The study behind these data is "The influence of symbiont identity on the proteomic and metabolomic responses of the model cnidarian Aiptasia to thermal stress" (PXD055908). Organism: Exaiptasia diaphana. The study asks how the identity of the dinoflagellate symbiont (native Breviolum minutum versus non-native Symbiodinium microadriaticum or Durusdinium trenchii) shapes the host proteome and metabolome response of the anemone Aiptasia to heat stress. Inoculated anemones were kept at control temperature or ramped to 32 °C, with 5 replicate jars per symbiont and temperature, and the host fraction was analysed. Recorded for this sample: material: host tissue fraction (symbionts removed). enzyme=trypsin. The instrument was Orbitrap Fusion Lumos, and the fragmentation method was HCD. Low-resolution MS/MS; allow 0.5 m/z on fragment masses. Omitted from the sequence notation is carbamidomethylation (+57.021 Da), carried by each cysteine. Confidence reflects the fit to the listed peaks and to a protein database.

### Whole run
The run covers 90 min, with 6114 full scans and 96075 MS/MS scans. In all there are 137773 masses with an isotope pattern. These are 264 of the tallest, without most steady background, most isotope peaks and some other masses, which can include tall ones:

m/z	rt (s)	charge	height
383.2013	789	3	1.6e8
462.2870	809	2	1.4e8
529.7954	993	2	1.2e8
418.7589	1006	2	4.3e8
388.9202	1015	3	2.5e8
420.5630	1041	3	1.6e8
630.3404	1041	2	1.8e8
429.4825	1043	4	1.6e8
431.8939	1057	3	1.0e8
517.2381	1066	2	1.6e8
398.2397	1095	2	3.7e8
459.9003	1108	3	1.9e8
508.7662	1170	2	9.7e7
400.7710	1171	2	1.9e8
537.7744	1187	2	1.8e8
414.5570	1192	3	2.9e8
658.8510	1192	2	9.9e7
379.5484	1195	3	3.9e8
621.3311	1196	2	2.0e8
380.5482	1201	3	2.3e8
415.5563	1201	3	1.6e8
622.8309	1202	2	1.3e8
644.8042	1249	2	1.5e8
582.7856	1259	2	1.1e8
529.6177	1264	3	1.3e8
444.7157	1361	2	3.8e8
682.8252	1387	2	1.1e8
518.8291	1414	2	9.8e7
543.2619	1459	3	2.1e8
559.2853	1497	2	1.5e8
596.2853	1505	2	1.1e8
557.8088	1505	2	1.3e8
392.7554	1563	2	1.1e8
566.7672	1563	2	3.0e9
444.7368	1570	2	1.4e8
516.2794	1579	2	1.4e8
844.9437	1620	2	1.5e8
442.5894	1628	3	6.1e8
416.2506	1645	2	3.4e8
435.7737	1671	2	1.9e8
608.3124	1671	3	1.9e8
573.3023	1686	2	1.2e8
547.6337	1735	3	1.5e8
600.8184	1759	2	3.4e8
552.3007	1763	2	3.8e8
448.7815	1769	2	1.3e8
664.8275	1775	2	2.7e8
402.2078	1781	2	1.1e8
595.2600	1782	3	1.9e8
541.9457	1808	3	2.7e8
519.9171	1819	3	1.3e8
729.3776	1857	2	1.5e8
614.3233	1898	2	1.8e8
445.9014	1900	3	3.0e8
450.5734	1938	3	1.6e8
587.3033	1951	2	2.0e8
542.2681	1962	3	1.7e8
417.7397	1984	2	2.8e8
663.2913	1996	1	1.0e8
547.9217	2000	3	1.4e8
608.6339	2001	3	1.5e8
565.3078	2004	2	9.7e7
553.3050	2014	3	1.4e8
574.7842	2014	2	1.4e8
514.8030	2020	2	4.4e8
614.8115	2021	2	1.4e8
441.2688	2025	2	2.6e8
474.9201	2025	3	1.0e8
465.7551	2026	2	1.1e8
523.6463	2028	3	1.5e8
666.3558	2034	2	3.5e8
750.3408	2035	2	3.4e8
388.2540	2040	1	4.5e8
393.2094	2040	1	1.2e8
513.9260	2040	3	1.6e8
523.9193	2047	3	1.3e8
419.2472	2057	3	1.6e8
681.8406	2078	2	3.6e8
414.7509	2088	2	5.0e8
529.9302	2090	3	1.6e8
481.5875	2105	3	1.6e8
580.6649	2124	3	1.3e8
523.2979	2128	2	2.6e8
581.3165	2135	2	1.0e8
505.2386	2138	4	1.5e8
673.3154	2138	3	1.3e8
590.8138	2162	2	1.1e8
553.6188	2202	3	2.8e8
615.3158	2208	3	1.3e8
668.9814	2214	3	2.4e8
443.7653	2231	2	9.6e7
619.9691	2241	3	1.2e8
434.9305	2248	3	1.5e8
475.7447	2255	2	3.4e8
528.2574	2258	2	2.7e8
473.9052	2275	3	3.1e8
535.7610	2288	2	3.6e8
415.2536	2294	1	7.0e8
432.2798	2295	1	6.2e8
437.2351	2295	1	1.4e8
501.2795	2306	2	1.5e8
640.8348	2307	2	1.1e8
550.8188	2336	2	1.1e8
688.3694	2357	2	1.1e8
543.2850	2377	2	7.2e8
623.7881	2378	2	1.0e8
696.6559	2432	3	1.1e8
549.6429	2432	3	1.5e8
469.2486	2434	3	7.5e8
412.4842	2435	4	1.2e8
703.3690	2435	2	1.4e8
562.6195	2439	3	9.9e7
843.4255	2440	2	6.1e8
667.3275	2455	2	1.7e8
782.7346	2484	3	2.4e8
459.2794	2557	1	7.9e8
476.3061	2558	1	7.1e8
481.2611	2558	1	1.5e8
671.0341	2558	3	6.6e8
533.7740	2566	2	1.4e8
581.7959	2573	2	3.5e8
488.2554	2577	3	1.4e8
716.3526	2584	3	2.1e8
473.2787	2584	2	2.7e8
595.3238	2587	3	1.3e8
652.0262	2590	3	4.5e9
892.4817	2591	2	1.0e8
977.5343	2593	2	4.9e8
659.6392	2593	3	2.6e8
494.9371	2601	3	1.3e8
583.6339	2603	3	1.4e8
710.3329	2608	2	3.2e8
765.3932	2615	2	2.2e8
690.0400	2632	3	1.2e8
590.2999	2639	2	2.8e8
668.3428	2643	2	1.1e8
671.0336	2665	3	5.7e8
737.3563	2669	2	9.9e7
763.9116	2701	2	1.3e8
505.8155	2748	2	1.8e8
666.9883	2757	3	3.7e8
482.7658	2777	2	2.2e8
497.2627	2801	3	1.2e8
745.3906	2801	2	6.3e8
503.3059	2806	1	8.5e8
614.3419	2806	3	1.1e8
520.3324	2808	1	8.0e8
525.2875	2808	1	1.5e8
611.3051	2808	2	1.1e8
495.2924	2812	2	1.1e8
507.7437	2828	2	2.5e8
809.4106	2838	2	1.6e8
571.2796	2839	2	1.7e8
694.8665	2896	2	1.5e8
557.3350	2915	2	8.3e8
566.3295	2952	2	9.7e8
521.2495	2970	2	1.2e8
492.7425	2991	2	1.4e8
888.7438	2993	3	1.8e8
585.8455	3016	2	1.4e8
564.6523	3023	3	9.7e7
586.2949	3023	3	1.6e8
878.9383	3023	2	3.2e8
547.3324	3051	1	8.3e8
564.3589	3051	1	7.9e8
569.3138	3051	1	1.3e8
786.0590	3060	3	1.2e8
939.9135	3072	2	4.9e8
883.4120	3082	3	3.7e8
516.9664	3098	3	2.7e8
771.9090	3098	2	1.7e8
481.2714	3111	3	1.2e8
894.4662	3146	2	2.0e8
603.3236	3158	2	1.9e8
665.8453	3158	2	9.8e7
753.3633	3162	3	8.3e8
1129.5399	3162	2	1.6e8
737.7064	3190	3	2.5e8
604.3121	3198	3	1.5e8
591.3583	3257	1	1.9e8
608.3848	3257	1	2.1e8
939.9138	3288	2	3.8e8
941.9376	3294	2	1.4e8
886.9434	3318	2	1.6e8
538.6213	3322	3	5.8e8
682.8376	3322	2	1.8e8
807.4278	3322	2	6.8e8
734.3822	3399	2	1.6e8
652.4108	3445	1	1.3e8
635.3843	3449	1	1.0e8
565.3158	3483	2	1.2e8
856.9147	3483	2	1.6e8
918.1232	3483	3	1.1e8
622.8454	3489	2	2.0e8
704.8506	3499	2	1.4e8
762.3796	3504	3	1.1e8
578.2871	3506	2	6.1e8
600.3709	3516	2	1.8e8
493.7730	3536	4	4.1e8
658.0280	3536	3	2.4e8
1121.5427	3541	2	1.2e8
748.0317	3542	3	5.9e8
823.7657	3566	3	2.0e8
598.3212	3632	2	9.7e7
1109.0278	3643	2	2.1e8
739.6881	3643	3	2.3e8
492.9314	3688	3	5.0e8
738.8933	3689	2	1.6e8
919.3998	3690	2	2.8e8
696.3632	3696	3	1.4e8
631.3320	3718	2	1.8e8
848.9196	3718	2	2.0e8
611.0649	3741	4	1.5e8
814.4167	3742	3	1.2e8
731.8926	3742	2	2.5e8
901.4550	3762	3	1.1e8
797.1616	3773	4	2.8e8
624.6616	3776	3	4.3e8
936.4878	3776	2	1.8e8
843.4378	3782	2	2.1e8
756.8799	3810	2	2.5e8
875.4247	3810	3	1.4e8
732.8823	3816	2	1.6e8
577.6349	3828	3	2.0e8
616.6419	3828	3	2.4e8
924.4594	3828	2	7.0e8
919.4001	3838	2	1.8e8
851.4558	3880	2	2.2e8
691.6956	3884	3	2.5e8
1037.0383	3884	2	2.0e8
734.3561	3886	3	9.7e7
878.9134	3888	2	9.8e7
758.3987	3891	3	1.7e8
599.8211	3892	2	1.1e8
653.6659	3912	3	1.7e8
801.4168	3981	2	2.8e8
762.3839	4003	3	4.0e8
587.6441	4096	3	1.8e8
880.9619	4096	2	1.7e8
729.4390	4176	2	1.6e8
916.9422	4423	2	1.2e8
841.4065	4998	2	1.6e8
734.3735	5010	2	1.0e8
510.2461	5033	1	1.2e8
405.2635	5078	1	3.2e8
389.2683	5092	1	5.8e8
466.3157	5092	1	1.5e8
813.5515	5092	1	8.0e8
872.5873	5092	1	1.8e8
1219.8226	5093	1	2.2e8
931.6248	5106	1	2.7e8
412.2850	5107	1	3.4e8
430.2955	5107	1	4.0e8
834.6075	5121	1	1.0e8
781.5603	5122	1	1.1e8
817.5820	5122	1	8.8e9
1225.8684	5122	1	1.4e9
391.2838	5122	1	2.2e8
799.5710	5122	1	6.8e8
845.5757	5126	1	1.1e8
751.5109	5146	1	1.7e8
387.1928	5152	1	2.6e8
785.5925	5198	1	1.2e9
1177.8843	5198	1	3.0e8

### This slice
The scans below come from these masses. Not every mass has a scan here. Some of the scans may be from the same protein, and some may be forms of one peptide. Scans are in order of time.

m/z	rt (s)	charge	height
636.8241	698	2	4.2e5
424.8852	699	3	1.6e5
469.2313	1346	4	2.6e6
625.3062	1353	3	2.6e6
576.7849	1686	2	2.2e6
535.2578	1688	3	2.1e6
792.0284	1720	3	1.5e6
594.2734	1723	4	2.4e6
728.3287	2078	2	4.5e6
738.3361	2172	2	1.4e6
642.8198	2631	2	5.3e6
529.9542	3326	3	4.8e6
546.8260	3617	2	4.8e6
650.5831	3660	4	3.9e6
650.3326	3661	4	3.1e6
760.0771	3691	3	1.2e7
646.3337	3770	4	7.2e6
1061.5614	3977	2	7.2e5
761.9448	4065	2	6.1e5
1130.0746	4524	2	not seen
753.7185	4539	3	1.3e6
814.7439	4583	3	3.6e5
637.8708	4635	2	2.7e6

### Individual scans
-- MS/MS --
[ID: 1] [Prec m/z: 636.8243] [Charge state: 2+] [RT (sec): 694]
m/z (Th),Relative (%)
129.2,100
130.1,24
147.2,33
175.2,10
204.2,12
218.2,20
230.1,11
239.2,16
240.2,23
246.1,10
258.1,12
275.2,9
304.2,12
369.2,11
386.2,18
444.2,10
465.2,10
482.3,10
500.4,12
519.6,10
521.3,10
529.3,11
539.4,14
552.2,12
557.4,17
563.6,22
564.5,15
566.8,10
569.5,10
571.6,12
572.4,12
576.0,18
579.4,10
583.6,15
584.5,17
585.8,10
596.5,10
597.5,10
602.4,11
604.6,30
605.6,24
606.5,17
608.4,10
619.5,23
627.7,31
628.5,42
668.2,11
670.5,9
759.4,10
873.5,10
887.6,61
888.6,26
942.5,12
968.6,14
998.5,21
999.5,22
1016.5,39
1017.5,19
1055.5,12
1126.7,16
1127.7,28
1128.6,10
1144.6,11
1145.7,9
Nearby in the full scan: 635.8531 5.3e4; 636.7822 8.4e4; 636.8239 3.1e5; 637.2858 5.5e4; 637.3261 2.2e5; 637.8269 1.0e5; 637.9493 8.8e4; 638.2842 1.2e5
Peptide call: KQEPTNDELAK 99%
What each peak is: y_1 (147.2), y_2 (218.2), y_8 (887.6), y_9 (1016.5), y_10 (1144.6), b_3 (386.2), b_8 (942.5), b_9 (1055.5), b_10 (1126.7), y_1-H2O (129.2), y_9-H2O (998.5), y_9-NH3 (999.5), b_2-H2O (239.2), b_2-NH3 (240.2), b_3-NH3 (369.2), b_4-H2O (465.2), parent-H2O++ (627.7), y_8 iso1 (888.6), y_9 iso1 (1017.5), y_10 iso1 (1145.7)

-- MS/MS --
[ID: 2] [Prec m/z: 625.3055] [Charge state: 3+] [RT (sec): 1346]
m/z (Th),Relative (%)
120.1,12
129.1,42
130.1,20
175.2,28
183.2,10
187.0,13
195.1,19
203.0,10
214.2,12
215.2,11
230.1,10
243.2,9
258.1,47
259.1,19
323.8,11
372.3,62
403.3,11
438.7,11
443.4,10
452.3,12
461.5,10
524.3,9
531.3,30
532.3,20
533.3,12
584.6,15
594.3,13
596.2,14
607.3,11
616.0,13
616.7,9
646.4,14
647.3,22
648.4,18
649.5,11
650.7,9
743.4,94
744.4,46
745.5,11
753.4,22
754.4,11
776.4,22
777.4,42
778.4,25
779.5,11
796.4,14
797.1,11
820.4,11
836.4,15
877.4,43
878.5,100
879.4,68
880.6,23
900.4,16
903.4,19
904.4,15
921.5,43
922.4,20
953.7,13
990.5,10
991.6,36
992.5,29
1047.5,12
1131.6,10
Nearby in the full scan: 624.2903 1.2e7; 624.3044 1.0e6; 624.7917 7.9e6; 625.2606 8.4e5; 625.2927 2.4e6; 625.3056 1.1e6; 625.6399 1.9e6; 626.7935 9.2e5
Peptide call: KNEFGDETPIPDGGKGGR 99%
What each peak is: y_1 (175.2), y_6 (531.3), y_7 (646.4), y_7++ (323.8), y_8 (743.4), y_10 (953.7), b_2 (243.2), b_7 (820.4), b_8 (921.5), b_8++ (461.5), b_10 (1131.6), y_2-H2O (214.2), b_8-H2O (903.4), b_3 or y_8++ (372.3), imm F (120.1), y_8 iso1 (744.4), b_8 iso1 (922.4)

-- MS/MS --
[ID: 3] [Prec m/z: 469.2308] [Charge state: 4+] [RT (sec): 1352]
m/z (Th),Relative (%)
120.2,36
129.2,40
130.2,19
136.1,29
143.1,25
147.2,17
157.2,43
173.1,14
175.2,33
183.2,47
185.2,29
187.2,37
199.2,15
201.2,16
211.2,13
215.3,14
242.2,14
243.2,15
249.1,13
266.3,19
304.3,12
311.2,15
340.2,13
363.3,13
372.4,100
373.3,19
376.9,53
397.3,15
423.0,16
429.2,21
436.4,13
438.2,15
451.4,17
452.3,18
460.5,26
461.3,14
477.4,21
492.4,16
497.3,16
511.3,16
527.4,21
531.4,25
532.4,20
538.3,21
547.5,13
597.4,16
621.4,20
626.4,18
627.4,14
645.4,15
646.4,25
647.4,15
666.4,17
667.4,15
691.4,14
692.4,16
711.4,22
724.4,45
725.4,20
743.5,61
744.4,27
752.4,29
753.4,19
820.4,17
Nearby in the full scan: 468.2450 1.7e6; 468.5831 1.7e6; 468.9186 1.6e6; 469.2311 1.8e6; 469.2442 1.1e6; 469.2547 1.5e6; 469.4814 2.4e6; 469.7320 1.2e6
Same neutral mass as scan 2, in a different charge state and at about the same time. The peaks in common include that scan's b_2, b_7, y_1, y_6, y_7 and y_8.
Peptide call: KNEFGDETPIPDGGKGGR 99%
What each peak is: y_1 (175.2), y_6 (531.4), y_6++ (266.3), y_7 (646.4), y_8 (743.5), y_10++ (477.4), b_2 (243.2), b_6 (691.4), b_7 (820.4), y_1-H2O (157.2), y_8++ or b_3 (372.4), imm F (120.2), y_8 iso1 (744.4)

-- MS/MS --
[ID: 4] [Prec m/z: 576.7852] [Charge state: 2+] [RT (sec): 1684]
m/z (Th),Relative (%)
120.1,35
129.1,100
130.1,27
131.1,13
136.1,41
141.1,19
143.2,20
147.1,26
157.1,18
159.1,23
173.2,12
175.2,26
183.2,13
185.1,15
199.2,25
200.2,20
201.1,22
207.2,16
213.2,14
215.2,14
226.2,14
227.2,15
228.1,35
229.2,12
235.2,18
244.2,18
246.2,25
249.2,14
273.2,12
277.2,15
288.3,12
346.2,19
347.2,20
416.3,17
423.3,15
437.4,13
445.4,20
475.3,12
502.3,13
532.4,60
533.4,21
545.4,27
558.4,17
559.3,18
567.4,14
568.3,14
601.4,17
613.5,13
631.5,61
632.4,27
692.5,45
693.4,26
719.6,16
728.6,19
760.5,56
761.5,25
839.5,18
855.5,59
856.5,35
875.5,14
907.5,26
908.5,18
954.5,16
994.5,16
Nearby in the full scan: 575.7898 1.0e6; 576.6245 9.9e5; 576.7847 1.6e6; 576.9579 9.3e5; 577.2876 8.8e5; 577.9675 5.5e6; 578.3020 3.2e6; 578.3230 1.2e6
Peptide call: TGSFEVSVNGR 99%
What each peak is: y_1 (175.2), y_3 (346.2), y_4 (445.4), y_5 (532.4), y_6 (631.5), y_7 (760.5), y_8 (907.5), y_9 (994.5), b_2 (159.1), b_3 (246.2), y_2-NH3 (215.2), b_2-H2O (141.1), b_3-H2O (228.1), imm F (120.1), y_5 iso1 (533.4), y_6 iso1 (632.4), y_7 iso1 (761.5), y_8 iso1 (908.5)

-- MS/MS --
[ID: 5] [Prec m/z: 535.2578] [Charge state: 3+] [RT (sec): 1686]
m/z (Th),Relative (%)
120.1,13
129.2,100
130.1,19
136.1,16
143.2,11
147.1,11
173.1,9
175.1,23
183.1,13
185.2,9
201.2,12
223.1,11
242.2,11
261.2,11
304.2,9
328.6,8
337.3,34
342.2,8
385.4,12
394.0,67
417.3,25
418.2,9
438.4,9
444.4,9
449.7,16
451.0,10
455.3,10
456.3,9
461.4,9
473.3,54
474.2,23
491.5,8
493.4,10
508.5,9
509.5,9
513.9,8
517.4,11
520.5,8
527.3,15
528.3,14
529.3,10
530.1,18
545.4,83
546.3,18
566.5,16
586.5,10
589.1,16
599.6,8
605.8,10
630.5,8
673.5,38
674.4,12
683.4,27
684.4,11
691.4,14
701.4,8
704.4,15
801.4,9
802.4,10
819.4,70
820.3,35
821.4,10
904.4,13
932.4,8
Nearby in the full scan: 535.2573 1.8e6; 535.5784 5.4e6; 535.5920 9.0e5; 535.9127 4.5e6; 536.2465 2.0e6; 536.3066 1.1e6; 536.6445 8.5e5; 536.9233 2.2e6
Relative to scan 3, the neutral mass is about 270.14 Da lighter. Recurring here: that scan's b_6. Moved by the same mass, divided by the ion's charge: scan 3's y_6 to 261.2 (y_3 here), y_8 to 473.3 (y_5 here), y_10++ to 342.2 (y_7++ here).
Peptide call: KNEFGDETPIPDGGK 99%
What each peak is: y_1 (147.1), y_3 (261.2), y_5 (473.3), y_6 (586.5), y_7 (683.4), y_7++ (342.2), b_6 (691.4), b_8++ (461.4), b_10++ (566.5), y_1-H2O (129.2), y_5-H2O (455.3), imm F (120.1), y_5 iso1 (474.2), y_7 iso1 (684.4)

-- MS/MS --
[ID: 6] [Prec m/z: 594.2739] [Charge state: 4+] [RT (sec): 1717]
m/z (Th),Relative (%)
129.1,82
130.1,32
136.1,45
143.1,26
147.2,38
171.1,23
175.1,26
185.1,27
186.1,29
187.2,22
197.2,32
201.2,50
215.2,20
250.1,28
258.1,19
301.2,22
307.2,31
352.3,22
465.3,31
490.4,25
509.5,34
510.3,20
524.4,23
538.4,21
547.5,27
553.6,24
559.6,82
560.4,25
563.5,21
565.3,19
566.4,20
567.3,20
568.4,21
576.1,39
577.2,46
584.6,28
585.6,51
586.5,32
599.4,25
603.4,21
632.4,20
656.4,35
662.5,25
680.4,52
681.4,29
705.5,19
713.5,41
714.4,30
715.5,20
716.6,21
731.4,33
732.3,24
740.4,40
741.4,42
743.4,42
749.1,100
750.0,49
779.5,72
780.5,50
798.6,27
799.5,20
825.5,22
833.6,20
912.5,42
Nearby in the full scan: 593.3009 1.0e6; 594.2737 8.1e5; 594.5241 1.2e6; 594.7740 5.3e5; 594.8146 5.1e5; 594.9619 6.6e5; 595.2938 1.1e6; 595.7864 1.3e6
Peptide call: TLHITNVVANDDSNHGSYECK 99%
What each peak is: y_1 (147.2), y_2 (307.2), y_6 (743.4), y_11++ (656.4), y_12++ (713.5), y_13++ (749.1), y_14++ (798.6), b_2 (215.2), b_3 (352.3), b_4 (465.3), b_5 (566.4), b_6 (680.4), b_7 (779.5), b_2-H2O (197.2), b_6-H2O (662.5), a_5 (538.4), imm Y (136.1), b_6 iso1 (681.4)

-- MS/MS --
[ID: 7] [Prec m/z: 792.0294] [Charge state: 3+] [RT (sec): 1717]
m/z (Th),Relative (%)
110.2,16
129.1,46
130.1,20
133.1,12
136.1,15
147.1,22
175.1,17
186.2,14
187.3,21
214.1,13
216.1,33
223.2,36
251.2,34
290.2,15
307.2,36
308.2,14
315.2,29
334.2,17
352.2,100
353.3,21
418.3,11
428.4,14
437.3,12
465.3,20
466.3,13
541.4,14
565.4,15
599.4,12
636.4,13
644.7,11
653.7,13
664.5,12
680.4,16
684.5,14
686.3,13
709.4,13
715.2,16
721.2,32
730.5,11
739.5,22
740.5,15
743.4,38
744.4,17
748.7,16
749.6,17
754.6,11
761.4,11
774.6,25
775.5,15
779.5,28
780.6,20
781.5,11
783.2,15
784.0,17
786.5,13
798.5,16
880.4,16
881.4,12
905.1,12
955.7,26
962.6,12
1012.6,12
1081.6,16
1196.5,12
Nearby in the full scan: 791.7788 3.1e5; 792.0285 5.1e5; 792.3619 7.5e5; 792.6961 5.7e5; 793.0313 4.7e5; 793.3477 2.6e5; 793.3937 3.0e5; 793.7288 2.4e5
The same neutral mass as scan 6, at another charge and at about the same time. Recurring here: that scan's b_4, b_6, b_7, y_1, y_2, y_6, y_13++ and y_14++.
Peptide call: TLHITNVVANDDSNHGSYECK 99%
What each peak is: y_1 (147.1), y_2 (307.2), y_4 (599.4), y_5 (686.3), y_6 (743.4), y_7 (880.4), y_9 (1081.6), y_9++ (541.4), y_10 (1196.5), y_13++ (748.7), y_14++ (798.5), y_16++ (905.1), y_17++ (955.7), b_3 (352.2), b_4 (465.3), b_6 (680.4), b_7 (779.5), y_1-H2O (129.1), y_2-NH3 (290.2), b_3-H2O (334.2), b_7-H2O (761.4), a_2 (187.3), imm H (110.2), imm Y (136.1), b_3 iso1 (353.3), y_6 iso1 (744.4)

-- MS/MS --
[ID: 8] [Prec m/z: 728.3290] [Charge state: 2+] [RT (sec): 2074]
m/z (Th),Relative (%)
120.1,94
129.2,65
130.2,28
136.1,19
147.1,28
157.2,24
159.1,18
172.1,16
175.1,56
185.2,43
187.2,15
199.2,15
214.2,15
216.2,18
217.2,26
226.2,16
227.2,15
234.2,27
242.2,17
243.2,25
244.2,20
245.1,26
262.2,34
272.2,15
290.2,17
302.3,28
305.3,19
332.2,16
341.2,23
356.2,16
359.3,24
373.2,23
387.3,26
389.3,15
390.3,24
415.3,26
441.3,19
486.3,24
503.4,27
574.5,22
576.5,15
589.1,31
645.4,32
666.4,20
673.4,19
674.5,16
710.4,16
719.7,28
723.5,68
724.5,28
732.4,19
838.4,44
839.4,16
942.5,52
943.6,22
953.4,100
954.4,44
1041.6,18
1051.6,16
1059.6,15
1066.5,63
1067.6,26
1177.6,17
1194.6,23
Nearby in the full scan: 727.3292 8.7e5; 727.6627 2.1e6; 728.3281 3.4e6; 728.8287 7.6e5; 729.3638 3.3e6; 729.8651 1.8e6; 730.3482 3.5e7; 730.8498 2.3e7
Peptide call: FNQLDDGYNVDR 99%
What each peak is: y_1 (175.1), y_2 (290.2), y_3 (389.3), y_5 (666.4), y_6 (723.5), y_7 (838.4), y_8 (953.4), y_9 (1066.5), y_10 (1194.6), b_2 (262.2), b_3 (390.3), y_1-H2O (157.2), y_2-H2O (272.2), b_2-NH3 (245.1), b_3-NH3 (373.2), a_2 (234.2), b_4-NH3 or y_4-NH3 (486.3), y_4 or b_4 (503.4), parent-H2O++ (719.7), imm Y (136.1), y_6 iso1 (724.5), y_7 iso1 (839.4), y_8 iso1 (954.4)

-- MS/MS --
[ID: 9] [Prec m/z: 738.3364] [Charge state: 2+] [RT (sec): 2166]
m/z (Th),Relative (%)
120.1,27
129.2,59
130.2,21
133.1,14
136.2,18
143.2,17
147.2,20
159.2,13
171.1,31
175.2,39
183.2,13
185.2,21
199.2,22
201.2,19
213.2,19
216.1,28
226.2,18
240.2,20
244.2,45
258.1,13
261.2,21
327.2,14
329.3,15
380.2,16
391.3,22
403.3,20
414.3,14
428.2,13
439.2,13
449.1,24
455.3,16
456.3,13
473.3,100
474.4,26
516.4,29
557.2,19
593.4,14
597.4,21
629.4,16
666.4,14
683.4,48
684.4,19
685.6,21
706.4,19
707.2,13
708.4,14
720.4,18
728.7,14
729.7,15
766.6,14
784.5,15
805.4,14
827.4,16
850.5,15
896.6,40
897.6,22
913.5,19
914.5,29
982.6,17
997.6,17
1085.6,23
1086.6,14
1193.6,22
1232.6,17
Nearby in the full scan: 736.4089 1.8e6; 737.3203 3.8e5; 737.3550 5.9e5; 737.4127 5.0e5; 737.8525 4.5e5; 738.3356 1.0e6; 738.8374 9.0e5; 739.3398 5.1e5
Against scan 5, this peptide measures about 128.09 Da lighter. Recurring here: that scan's y_1, y_3, y_5 and y_7.
Peptide call: NEFGDETPIPDGGK 99%
What each peak is: y_1 (147.2), y_3 (261.2), y_5 (473.3), y_7 (683.4), y_8 (784.5), y_9 (913.5), y_11 (1085.6), y_12 (1232.6), b_2 (244.2), b_3 (391.3), y_1-H2O (129.2), y_5-H2O (455.3), b_2-H2O (226.2), a_2 (216.1), parent-H2O++ (729.7), imm F (120.1), y_5 iso1 (474.4), y_7 iso1 (684.4), y_11 iso1 (1086.6)

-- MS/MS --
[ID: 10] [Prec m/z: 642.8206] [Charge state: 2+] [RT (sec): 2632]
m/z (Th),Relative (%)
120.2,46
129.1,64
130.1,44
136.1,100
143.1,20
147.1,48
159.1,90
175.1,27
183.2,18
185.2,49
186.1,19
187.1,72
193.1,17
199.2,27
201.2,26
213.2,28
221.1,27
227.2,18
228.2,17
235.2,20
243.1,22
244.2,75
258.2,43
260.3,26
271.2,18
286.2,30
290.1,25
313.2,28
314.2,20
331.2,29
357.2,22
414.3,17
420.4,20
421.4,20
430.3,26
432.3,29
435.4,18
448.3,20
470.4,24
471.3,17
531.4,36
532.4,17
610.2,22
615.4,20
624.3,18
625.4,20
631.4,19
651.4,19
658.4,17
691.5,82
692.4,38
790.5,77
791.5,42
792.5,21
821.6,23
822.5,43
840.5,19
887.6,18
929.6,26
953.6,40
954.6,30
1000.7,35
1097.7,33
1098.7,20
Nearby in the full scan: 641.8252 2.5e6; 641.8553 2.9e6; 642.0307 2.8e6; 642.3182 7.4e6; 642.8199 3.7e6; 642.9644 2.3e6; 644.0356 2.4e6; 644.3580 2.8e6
Peptide call: DAGSYVCTGLIK isolated at M+1 99%
What each peak is: y_1 (147.1), y_2 (260.3), y_4 (430.3), y_5 (531.4), y_6 (691.5), y_7 (790.5), y_8 (953.6), y_10 (1097.7), b_2 (187.1), b_3 (244.2), b_4 (331.2), y_1-H2O (129.1), b_4-H2O (313.2), a_2 (159.1), imm Y (136.1), y_5 iso1 (532.4), y_6 iso1 (692.4), y_7 iso1 (791.5), y_8 iso1 (954.6), y_10 iso1 (1098.7)

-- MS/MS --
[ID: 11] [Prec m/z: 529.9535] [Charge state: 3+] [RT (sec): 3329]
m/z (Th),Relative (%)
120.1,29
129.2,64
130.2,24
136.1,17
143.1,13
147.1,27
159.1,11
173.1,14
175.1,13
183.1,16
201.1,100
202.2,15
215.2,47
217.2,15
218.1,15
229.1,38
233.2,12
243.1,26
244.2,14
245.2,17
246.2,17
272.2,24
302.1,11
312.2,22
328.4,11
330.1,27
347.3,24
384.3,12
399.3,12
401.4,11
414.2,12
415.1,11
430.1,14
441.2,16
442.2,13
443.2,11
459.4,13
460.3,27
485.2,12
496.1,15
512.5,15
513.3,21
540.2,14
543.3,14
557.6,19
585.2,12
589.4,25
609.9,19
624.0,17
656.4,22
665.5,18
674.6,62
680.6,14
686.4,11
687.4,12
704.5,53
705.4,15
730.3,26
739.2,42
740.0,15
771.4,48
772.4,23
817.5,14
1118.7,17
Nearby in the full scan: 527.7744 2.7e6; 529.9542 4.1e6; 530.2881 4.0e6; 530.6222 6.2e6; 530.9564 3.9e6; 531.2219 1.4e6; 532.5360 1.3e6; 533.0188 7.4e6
Peptide call: DLLKDADLDEITVK 99%
What each peak is: y_1 (147.1), y_2 (246.2), y_3 (347.3), y_4 (460.3), y_5 (589.4), y_6 (704.5), y_7 (817.5), y_10 (1118.7), y_11++ (624.0), y_12++ (680.6), b_2 (229.1), b_6 (656.4), b_7 (771.4), y_1-H2O (129.2), y_6-H2O (686.4), y_6-NH3 (687.4), a_2 (201.1), y_6 iso1 (705.4), b_7 iso1 (772.4)

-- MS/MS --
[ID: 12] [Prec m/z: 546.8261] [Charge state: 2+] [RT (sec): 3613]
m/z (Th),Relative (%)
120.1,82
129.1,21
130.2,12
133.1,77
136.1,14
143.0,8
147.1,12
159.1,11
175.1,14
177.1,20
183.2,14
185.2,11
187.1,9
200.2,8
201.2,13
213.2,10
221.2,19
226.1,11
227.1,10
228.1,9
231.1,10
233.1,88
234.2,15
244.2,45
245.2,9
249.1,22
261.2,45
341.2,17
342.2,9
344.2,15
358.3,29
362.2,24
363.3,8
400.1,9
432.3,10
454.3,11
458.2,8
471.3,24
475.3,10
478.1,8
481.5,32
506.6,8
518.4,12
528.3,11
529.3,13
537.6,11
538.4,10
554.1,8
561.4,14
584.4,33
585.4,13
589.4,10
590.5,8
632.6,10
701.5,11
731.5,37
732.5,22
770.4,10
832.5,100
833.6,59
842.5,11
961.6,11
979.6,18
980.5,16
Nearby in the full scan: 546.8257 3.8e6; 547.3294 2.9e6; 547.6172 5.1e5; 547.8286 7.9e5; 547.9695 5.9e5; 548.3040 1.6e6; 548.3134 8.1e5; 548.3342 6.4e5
Peptide call: IFTFLLNPK 99%
What each peak is: y_1 (147.1), y_2 (244.2), y_3 (358.3), y_4 (471.3), y_5 (584.4), y_6 (731.5), y_7 (832.5), y_8 (979.6), b_2 (261.2), b_3 (362.2), y_3-NH3 (341.2), y_4-NH3 (454.3), y_8-H2O (961.6), b_3-H2O (344.2), a_2 (233.1), imm F (120.1), b_3 iso1 (363.3), y_5 iso1 (585.4), y_6 iso1 (732.5), y_7 iso1 (833.6)

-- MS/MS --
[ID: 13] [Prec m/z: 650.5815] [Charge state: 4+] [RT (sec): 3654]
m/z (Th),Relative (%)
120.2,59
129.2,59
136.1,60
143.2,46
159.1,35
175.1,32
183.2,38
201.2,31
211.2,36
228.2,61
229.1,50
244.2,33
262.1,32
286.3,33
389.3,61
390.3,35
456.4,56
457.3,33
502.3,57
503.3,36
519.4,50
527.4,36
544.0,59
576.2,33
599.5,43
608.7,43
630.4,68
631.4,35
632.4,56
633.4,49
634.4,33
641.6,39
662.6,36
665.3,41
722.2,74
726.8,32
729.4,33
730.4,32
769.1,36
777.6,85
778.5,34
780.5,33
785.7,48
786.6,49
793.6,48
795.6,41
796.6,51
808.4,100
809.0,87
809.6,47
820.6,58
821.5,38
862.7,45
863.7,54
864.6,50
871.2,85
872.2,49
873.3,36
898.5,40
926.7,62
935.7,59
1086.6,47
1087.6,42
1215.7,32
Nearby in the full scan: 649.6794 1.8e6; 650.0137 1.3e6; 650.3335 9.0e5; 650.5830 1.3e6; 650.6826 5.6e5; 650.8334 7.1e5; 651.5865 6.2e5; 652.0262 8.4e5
Peptide call: M(ox)LQLQVEGLQNLESTLEEHKDK isolated at M+1 90%; or M(ox)LQLQVEGLQN(deam)LESTLEEHKDK 10%
What each peak is, taking the likeliest candidate: y_2 (262.1), y_4 (527.4), y_7 (898.5), y_9 (1086.6), y_10 (1215.7), y_11++ (665.3), y_12++ (722.2), y_15++ (871.2), y_16++ (935.7), b_3 (389.3), b_4 (502.3), b_5 (630.4), b_6 (729.4), y_1-H2O (129.2), a_1 (120.2), b_5 iso1 (631.4)

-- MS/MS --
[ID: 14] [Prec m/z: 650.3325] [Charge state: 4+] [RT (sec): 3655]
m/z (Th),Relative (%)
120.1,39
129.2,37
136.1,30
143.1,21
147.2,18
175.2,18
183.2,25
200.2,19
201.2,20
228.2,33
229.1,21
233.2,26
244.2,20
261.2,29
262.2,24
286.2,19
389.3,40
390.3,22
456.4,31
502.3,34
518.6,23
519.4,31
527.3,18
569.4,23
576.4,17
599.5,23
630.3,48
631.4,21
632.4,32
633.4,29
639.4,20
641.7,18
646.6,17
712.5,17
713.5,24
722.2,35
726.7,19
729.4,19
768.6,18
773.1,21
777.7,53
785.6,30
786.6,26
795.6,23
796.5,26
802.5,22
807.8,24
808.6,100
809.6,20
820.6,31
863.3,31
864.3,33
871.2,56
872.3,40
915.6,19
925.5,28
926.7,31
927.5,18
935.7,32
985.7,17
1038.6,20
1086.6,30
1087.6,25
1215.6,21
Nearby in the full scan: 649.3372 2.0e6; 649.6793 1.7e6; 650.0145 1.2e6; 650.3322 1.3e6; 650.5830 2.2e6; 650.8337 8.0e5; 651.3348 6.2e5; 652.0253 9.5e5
Peptide call: M(ox)LQLQVEGLQNLESTLEEHKDK 99%
What each peak is: y_1 (147.2), y_2 (262.2), y_3 (390.3), y_4 (527.3), y_6 (785.6), y_9 (1086.6), y_10 (1215.6), y_12++ (722.2), y_15++ (871.2), y_16++ (935.7), b_2 (261.2), b_3 (389.3), b_4 (502.3), b_5 (630.3), b_6 (729.4), b_8 (915.6), y_1-H2O (129.2), y_5-NH3 (639.4), b_6-NH3 (712.5), a_1 (120.1), a_2 (233.2), y_2-H2O or b_2-NH3 (244.2), b_5 iso1 (631.4), y_9 iso1 (1087.6)

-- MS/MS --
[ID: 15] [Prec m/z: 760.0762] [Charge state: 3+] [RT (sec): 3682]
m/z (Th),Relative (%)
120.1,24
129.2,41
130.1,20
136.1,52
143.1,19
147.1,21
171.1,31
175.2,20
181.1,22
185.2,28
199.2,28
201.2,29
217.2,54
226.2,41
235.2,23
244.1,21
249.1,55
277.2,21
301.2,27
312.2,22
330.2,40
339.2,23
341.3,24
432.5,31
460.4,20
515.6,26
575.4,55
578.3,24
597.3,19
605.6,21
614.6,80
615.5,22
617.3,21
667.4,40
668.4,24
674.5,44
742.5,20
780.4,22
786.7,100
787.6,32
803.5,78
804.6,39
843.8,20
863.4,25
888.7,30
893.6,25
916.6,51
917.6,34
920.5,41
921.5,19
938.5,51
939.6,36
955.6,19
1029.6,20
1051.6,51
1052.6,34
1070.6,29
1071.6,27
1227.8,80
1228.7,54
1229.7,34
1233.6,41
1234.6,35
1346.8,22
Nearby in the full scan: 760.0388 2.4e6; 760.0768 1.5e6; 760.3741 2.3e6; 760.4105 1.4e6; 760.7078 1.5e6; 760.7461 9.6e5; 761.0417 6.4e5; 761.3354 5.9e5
Peptide call: (pyro)-QHPSYALTGIPTLIEVGTNKR 99%
What each peak is: y_1 (175.2), y_5 (575.4), y_6 (674.5), y_7 (803.5), y_8 (916.6), y_9 (1029.6), y_9++ (515.6), y_11 (1227.8), y_11++ (614.6), b_2 (249.1), b_4++ (217.2), b_6 (667.4), b_7 (780.4), b_9 (938.5), b_10 (1051.6), y_11-H2O++ (605.6), b_5-H2O (578.3), b_8-H2O (863.4), b_9-H2O (920.5), b_16-H2O++ (843.8), imm Y (136.1), y_7 iso1 (804.6), y_8 iso1 (917.6), b_9 iso1 (939.6), y_11 iso1 (1228.7)

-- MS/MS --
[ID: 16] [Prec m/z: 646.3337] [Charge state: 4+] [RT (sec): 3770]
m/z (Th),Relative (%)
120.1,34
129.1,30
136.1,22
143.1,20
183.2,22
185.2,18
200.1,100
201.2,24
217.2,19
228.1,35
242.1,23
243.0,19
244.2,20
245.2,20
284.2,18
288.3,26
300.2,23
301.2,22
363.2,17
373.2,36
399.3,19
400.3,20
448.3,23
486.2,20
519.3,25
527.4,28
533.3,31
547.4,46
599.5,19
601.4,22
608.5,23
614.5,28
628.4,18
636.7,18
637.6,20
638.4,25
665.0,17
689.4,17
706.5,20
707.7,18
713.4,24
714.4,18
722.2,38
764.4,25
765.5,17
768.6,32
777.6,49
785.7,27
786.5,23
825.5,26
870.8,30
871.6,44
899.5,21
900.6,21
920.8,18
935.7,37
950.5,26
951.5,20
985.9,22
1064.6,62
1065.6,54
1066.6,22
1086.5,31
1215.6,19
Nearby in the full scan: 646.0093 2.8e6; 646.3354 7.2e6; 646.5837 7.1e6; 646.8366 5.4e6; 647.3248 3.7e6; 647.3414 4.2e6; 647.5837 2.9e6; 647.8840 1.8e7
Against scan 14, this peptide measures about 16.00 Da lighter. The peaks in common include that scan's y_4, y_6, y_9, y_10, y_12++ and y_16++. Shifted by that mass: scan 14's b_3 to 373.2, b_4 to 486.2, b_5 to 614.5, b_6 to 713.4, b_8 to 899.5.
Peptide call: MLQLQVEGLQNLESTLEEHKDK 99%
What each peak is: y_4 (527.4), y_6 (785.7), y_9 (1086.5), y_10 (1215.6), y_10++ (608.5), y_11++ (665.0), y_12++ (722.2), y_16++ (935.7), b_3 (373.2), b_4 (486.2), b_5 (614.5), b_6 (713.4), b_8 (899.5), y_1-H2O (129.1), y_5-H2O (638.4), b_7-NH3 (825.5), a_2 (217.2)

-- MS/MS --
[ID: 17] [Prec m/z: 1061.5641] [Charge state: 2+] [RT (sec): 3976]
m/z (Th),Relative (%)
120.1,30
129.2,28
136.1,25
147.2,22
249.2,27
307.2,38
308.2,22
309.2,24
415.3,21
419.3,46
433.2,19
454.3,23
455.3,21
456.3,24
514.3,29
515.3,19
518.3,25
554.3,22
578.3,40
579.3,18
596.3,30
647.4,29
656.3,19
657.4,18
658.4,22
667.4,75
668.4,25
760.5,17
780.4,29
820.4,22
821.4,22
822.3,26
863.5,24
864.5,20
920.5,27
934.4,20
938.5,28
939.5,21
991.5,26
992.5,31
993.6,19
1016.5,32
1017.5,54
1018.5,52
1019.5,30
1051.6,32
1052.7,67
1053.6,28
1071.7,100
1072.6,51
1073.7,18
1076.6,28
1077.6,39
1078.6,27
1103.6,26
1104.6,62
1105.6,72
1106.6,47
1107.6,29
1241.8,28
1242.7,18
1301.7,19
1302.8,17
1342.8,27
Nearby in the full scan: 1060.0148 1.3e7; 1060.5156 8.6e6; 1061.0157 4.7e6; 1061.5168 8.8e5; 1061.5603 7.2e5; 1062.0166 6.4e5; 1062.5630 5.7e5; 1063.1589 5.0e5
Against scan 15, the neutral mass is about 156.09 Da lighter. The peaks in common include scan 15's b_2, b_6, b_7, b_9 and b_10. Shifted by that mass: that scan's y_5 to 419.3 (y_4 here), y_6 to 518.3 (y_5 here), y_7 to 647.4 (y_6 here), y_8 to 760.5 (y_7 here), y_11 to 1071.7 (y_10 here).
Peptide call: (pyro)-QHPSYALTGIPTLIEVGTNK 99%
What each peak is: y_1 (147.2), y_4 (419.3), y_5 (518.3), y_6 (647.4), y_7 (760.5), y_10 (1071.7), y_12 (1241.8), y_13 (1342.8), b_2 (249.2), b_4 (433.2), b_5 (596.3), b_6 (667.4), b_7 (780.4), b_9 (938.5), b_10 (1051.6), y_1-H2O (129.2), b_4-H2O (415.3), b_5-H2O (578.3), b_8-H2O (863.5), b_9-H2O (920.5), parent-H2O++ (1052.7), imm Y (136.1), b_6 iso1 (668.4), b_9 iso1 (939.5), y_10 iso1 (1072.6), y_12 iso1 (1242.7)

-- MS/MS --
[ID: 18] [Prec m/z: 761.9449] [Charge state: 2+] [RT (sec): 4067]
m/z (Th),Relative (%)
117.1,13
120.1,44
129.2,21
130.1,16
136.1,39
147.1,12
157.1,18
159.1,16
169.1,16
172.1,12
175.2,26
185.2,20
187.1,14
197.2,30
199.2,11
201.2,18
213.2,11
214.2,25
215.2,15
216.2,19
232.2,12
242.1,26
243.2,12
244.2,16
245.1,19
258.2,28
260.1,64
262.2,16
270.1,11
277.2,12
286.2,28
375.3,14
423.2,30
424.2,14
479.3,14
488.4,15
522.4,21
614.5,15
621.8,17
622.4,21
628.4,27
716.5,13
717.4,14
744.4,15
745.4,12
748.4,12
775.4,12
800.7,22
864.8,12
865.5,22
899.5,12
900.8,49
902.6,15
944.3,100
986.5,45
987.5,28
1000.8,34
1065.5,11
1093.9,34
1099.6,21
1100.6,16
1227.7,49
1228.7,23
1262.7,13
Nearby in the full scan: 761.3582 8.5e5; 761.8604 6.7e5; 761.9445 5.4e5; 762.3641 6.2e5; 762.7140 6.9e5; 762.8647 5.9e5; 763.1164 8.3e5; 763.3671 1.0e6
Peptide call: VPVPDISVLDLTVR 90%
What each peak is: y_1 (175.2), y_4 (488.4), y_6 (716.5), y_8 (902.6), y_11 (1227.7), y_11++ (614.5), b_2 (197.2), y_1-H2O (157.1), a_2 (169.1), y_3 or b_4-H2O (375.3), y_11 iso1 (1228.7)

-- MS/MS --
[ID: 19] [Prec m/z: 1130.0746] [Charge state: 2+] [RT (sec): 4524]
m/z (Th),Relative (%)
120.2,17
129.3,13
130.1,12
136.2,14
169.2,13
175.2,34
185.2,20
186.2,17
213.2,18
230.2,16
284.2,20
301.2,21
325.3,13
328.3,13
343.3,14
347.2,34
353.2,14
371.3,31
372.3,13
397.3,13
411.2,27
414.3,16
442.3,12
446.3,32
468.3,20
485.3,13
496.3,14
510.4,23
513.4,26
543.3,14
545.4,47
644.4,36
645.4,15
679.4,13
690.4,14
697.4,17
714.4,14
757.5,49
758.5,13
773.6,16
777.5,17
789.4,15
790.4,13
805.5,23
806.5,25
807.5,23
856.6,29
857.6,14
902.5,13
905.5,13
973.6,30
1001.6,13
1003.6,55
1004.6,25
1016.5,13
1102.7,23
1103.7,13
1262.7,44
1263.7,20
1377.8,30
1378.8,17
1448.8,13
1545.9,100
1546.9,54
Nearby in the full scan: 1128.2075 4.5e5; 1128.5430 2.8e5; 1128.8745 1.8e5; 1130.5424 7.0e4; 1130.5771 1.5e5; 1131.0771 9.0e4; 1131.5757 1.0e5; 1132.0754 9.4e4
Peptide call: VLDNASNPADCVFVLVVVGDR 99%
What each peak is: y_1 (175.2), y_3 (347.2), y_4 (446.3), y_5 (545.4), y_6 (644.4), y_7 (757.5), y_8 (856.6), y_9 (1003.6), y_10 (1102.7), y_11 (1262.7), y_12 (1377.8), y_13 (1448.8), y_14 (1545.9), y_14++ (773.6), b_2 (213.2), b_3 (328.3), b_4 (442.3), b_5 (513.4), b_7 (714.4), b_5-NH3 (496.3), b_7-NH3 (697.4), a_2 (185.2), a_4 (414.3), a_5 (485.3), imm F (120.2), y_6 iso1 (645.4), y_7 iso1 (758.5), y_8 iso1 (857.6), y_9 iso1 (1004.6), y_10 iso1 (1103.7), y_11 iso1 (1263.7), y_12 iso1 (1378.8), y_14 iso1 (1546.9)

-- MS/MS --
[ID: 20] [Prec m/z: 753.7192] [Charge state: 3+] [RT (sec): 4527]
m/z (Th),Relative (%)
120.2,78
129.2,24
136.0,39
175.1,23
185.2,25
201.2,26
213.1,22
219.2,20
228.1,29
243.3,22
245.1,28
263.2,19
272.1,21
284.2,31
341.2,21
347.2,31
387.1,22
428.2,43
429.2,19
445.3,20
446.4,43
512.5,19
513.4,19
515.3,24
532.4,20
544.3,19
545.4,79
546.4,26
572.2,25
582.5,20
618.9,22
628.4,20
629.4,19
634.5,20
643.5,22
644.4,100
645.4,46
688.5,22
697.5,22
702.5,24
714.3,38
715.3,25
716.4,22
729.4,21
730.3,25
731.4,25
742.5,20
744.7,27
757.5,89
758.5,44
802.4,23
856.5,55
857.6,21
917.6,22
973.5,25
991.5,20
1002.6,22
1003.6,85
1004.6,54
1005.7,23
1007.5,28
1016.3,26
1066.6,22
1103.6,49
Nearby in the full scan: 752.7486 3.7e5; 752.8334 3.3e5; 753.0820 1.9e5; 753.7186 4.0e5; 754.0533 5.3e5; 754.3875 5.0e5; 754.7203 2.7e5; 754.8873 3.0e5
The same neutral mass as scan 19, in a different charge state and at about the same time. Shared peaks include scan 19's y_1, y_3, y_4, y_5, y_6, y_7, y_8 and y_9.
Peptide call: VLDNASNPADCVFVLVVVGDR 99%
What each peak is: y_1 (175.1), y_3 (347.2), y_4 (446.4), y_5 (545.4), y_6 (644.4), y_7 (757.5), y_8 (856.5), y_9 (1003.6), b_2 (213.1), b_5 (513.4), b_7 (714.3), b_13++ (702.5), a_2 (185.2), imm F (120.2), y_5 iso1 (546.4), y_6 iso1 (645.4), y_7 iso1 (758.5), y_8 iso1 (857.6), y_9 iso1 (1004.6)

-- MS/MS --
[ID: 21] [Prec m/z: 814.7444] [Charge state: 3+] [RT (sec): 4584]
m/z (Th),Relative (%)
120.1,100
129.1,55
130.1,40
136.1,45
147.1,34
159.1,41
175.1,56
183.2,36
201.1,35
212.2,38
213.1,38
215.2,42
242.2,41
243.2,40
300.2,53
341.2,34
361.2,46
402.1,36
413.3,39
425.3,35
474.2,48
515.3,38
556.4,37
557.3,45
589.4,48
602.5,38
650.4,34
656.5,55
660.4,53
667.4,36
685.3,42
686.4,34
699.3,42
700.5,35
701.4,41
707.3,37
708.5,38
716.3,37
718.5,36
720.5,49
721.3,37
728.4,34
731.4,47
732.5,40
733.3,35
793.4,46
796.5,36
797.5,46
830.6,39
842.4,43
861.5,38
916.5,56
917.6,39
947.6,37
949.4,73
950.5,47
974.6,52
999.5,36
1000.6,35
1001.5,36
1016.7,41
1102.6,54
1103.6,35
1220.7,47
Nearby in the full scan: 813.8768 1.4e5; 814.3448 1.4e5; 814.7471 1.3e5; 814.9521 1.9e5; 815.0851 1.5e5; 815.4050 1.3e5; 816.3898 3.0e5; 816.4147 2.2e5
Peptide call: no reliable match

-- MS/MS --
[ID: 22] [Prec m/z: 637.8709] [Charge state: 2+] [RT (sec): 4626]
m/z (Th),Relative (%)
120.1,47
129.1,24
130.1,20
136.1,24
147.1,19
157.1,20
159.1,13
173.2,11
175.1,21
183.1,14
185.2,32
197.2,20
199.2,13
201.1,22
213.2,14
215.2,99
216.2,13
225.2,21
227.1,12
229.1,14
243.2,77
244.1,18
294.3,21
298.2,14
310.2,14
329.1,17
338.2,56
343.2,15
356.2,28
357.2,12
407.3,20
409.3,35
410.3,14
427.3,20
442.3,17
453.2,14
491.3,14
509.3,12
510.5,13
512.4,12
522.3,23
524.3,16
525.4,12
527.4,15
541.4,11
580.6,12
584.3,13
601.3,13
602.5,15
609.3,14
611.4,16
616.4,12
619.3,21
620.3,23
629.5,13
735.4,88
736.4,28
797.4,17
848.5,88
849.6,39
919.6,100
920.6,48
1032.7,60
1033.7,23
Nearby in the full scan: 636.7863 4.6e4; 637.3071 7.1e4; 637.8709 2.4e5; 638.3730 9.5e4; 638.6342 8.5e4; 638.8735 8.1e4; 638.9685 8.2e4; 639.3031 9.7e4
Peptide call: ELLALVNDLFK 99%
What each peak is: y_1 (147.1), y_2 (294.3), y_3 (407.3), y_4 (522.3), y_6 (735.4), y_7 (848.5), y_8 (919.6), y_9 (1032.7), b_2 (243.2), b_3 (356.2), b_4 (427.3), y_1-H2O (129.1), y_5-NH3 (619.3), b_2-H2O (225.2), b_3-H2O (338.2), b_4-H2O (409.3), a_2 (215.2), imm F (120.1), b_4-H2O iso1 (410.3), y_7 iso1 (849.6), y_8 iso1 (920.6), y_9 iso1 (1033.7)

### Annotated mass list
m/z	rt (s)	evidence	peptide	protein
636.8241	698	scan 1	KQEPTNDELAK	DEK-C domain-containing protein (A0A913Y948)
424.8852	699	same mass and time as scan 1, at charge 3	KQEPTNDELAK	DEK-C domain-containing protein (A0A913Y948)
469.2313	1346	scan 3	KNEFGDETPIPDGGKGGR	Ig-like domain-containing protein (A0A913WWY5)
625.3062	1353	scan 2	KNEFGDETPIPDGGKGGR	Ig-like domain-containing protein (A0A913WWY5)
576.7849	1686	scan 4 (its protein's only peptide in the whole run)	TGSFEVSVNGR	Selenoprotein W (A0A913YJG5) (rests on one peptide)
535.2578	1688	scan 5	KNEFGDETPIPDGGK	Ig-like domain-containing protein (A0A913WWY5)
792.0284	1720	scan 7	TLHITNVVANDDSNHGSYECK	Ig-like domain-containing protein (A0A913WWY5)
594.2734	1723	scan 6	TLHITNVVANDDSNHGSYECK	Ig-like domain-containing protein (A0A913WWY5)
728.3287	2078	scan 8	FNQLDDGYNVDR	Nudix hydrolase domain-containing protein (A0A913WSM5)
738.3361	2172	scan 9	NEFGDETPIPDGGK	Ig-like domain-containing protein (A0A913WWY5)
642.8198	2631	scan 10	DAGSYVCTGLIK isolated at M+1	Ig-like domain-containing protein (A0A913WWY5)
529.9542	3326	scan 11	DLLKDADLDEITVK	DEK-C domain-containing protein (A0A913Y948)
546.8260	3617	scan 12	IFTFLLNPK	DEK-C domain-containing protein (A0A913Y948)
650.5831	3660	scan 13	M(ox)LQLQVEGLQNLESTLEEHKDK isolated at M+1	Thioredoxin domain-containing protein 17 (A0A913WT81)
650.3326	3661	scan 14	M(ox)LQLQVEGLQNLESTLEEHKDK	Thioredoxin domain-containing protein 17 (A0A913WT81)
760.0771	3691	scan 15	(pyro)-QHPSYALTGIPTLIEVGTNKR	Thioredoxin domain-containing protein 17 (A0A913WT81)
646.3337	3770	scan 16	MLQLQVEGLQNLESTLEEHKDK	Thioredoxin domain-containing protein 17 (A0A913WT81)
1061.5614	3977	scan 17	(pyro)-QHPSYALTGIPTLIEVGTNK	Thioredoxin domain-containing protein 17 (A0A913WT81)
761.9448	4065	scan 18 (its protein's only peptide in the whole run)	VPVPDISVLDLTVR	Glyceraldehyde-3-phosphate dehydrogenase (A0A913WWP6) (rests on one peptide)
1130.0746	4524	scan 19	VLDNASNPADCVFVLVVVGDR	Thioredoxin domain-containing protein 17 (A0A913WT81)
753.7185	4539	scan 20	VLDNASNPADCVFVLVVVGDR	Thioredoxin domain-containing protein 17 (A0A913WT81)
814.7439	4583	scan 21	unknown	-
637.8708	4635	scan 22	ELLALVNDLFK	Nudix hydrolase domain-containing protein (A0A913WSM5)

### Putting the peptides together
- Scans 1, 11 and 12: 3 peptides of DEK-C domain-containing protein (A0A913Y948). These scans cover residues 196-204, 362-372 and 376-389 of its 425 residues.
- Scans 2, 3, 5, 6, 7, 9 and 10: 5 peptides of Ig-like domain-containing protein (A0A913WWY5). These scans cover residues 66-83, 100-120 and 206-217 of its 312 residues.
- Scans 8 and 22: 2 peptides of Nudix hydrolase domain-containing protein (A0A913WSM5). These scans cover residues 100-111 and 224-234 of its 315 residues.
- Scans 13, 14, 15, 16, 17, 19 and 20: 4 peptides of Thioredoxin domain-containing protein 17 (A0A913WT81). These scans cover residues 7-28, 60-80 and 92-112 of its 130 residues.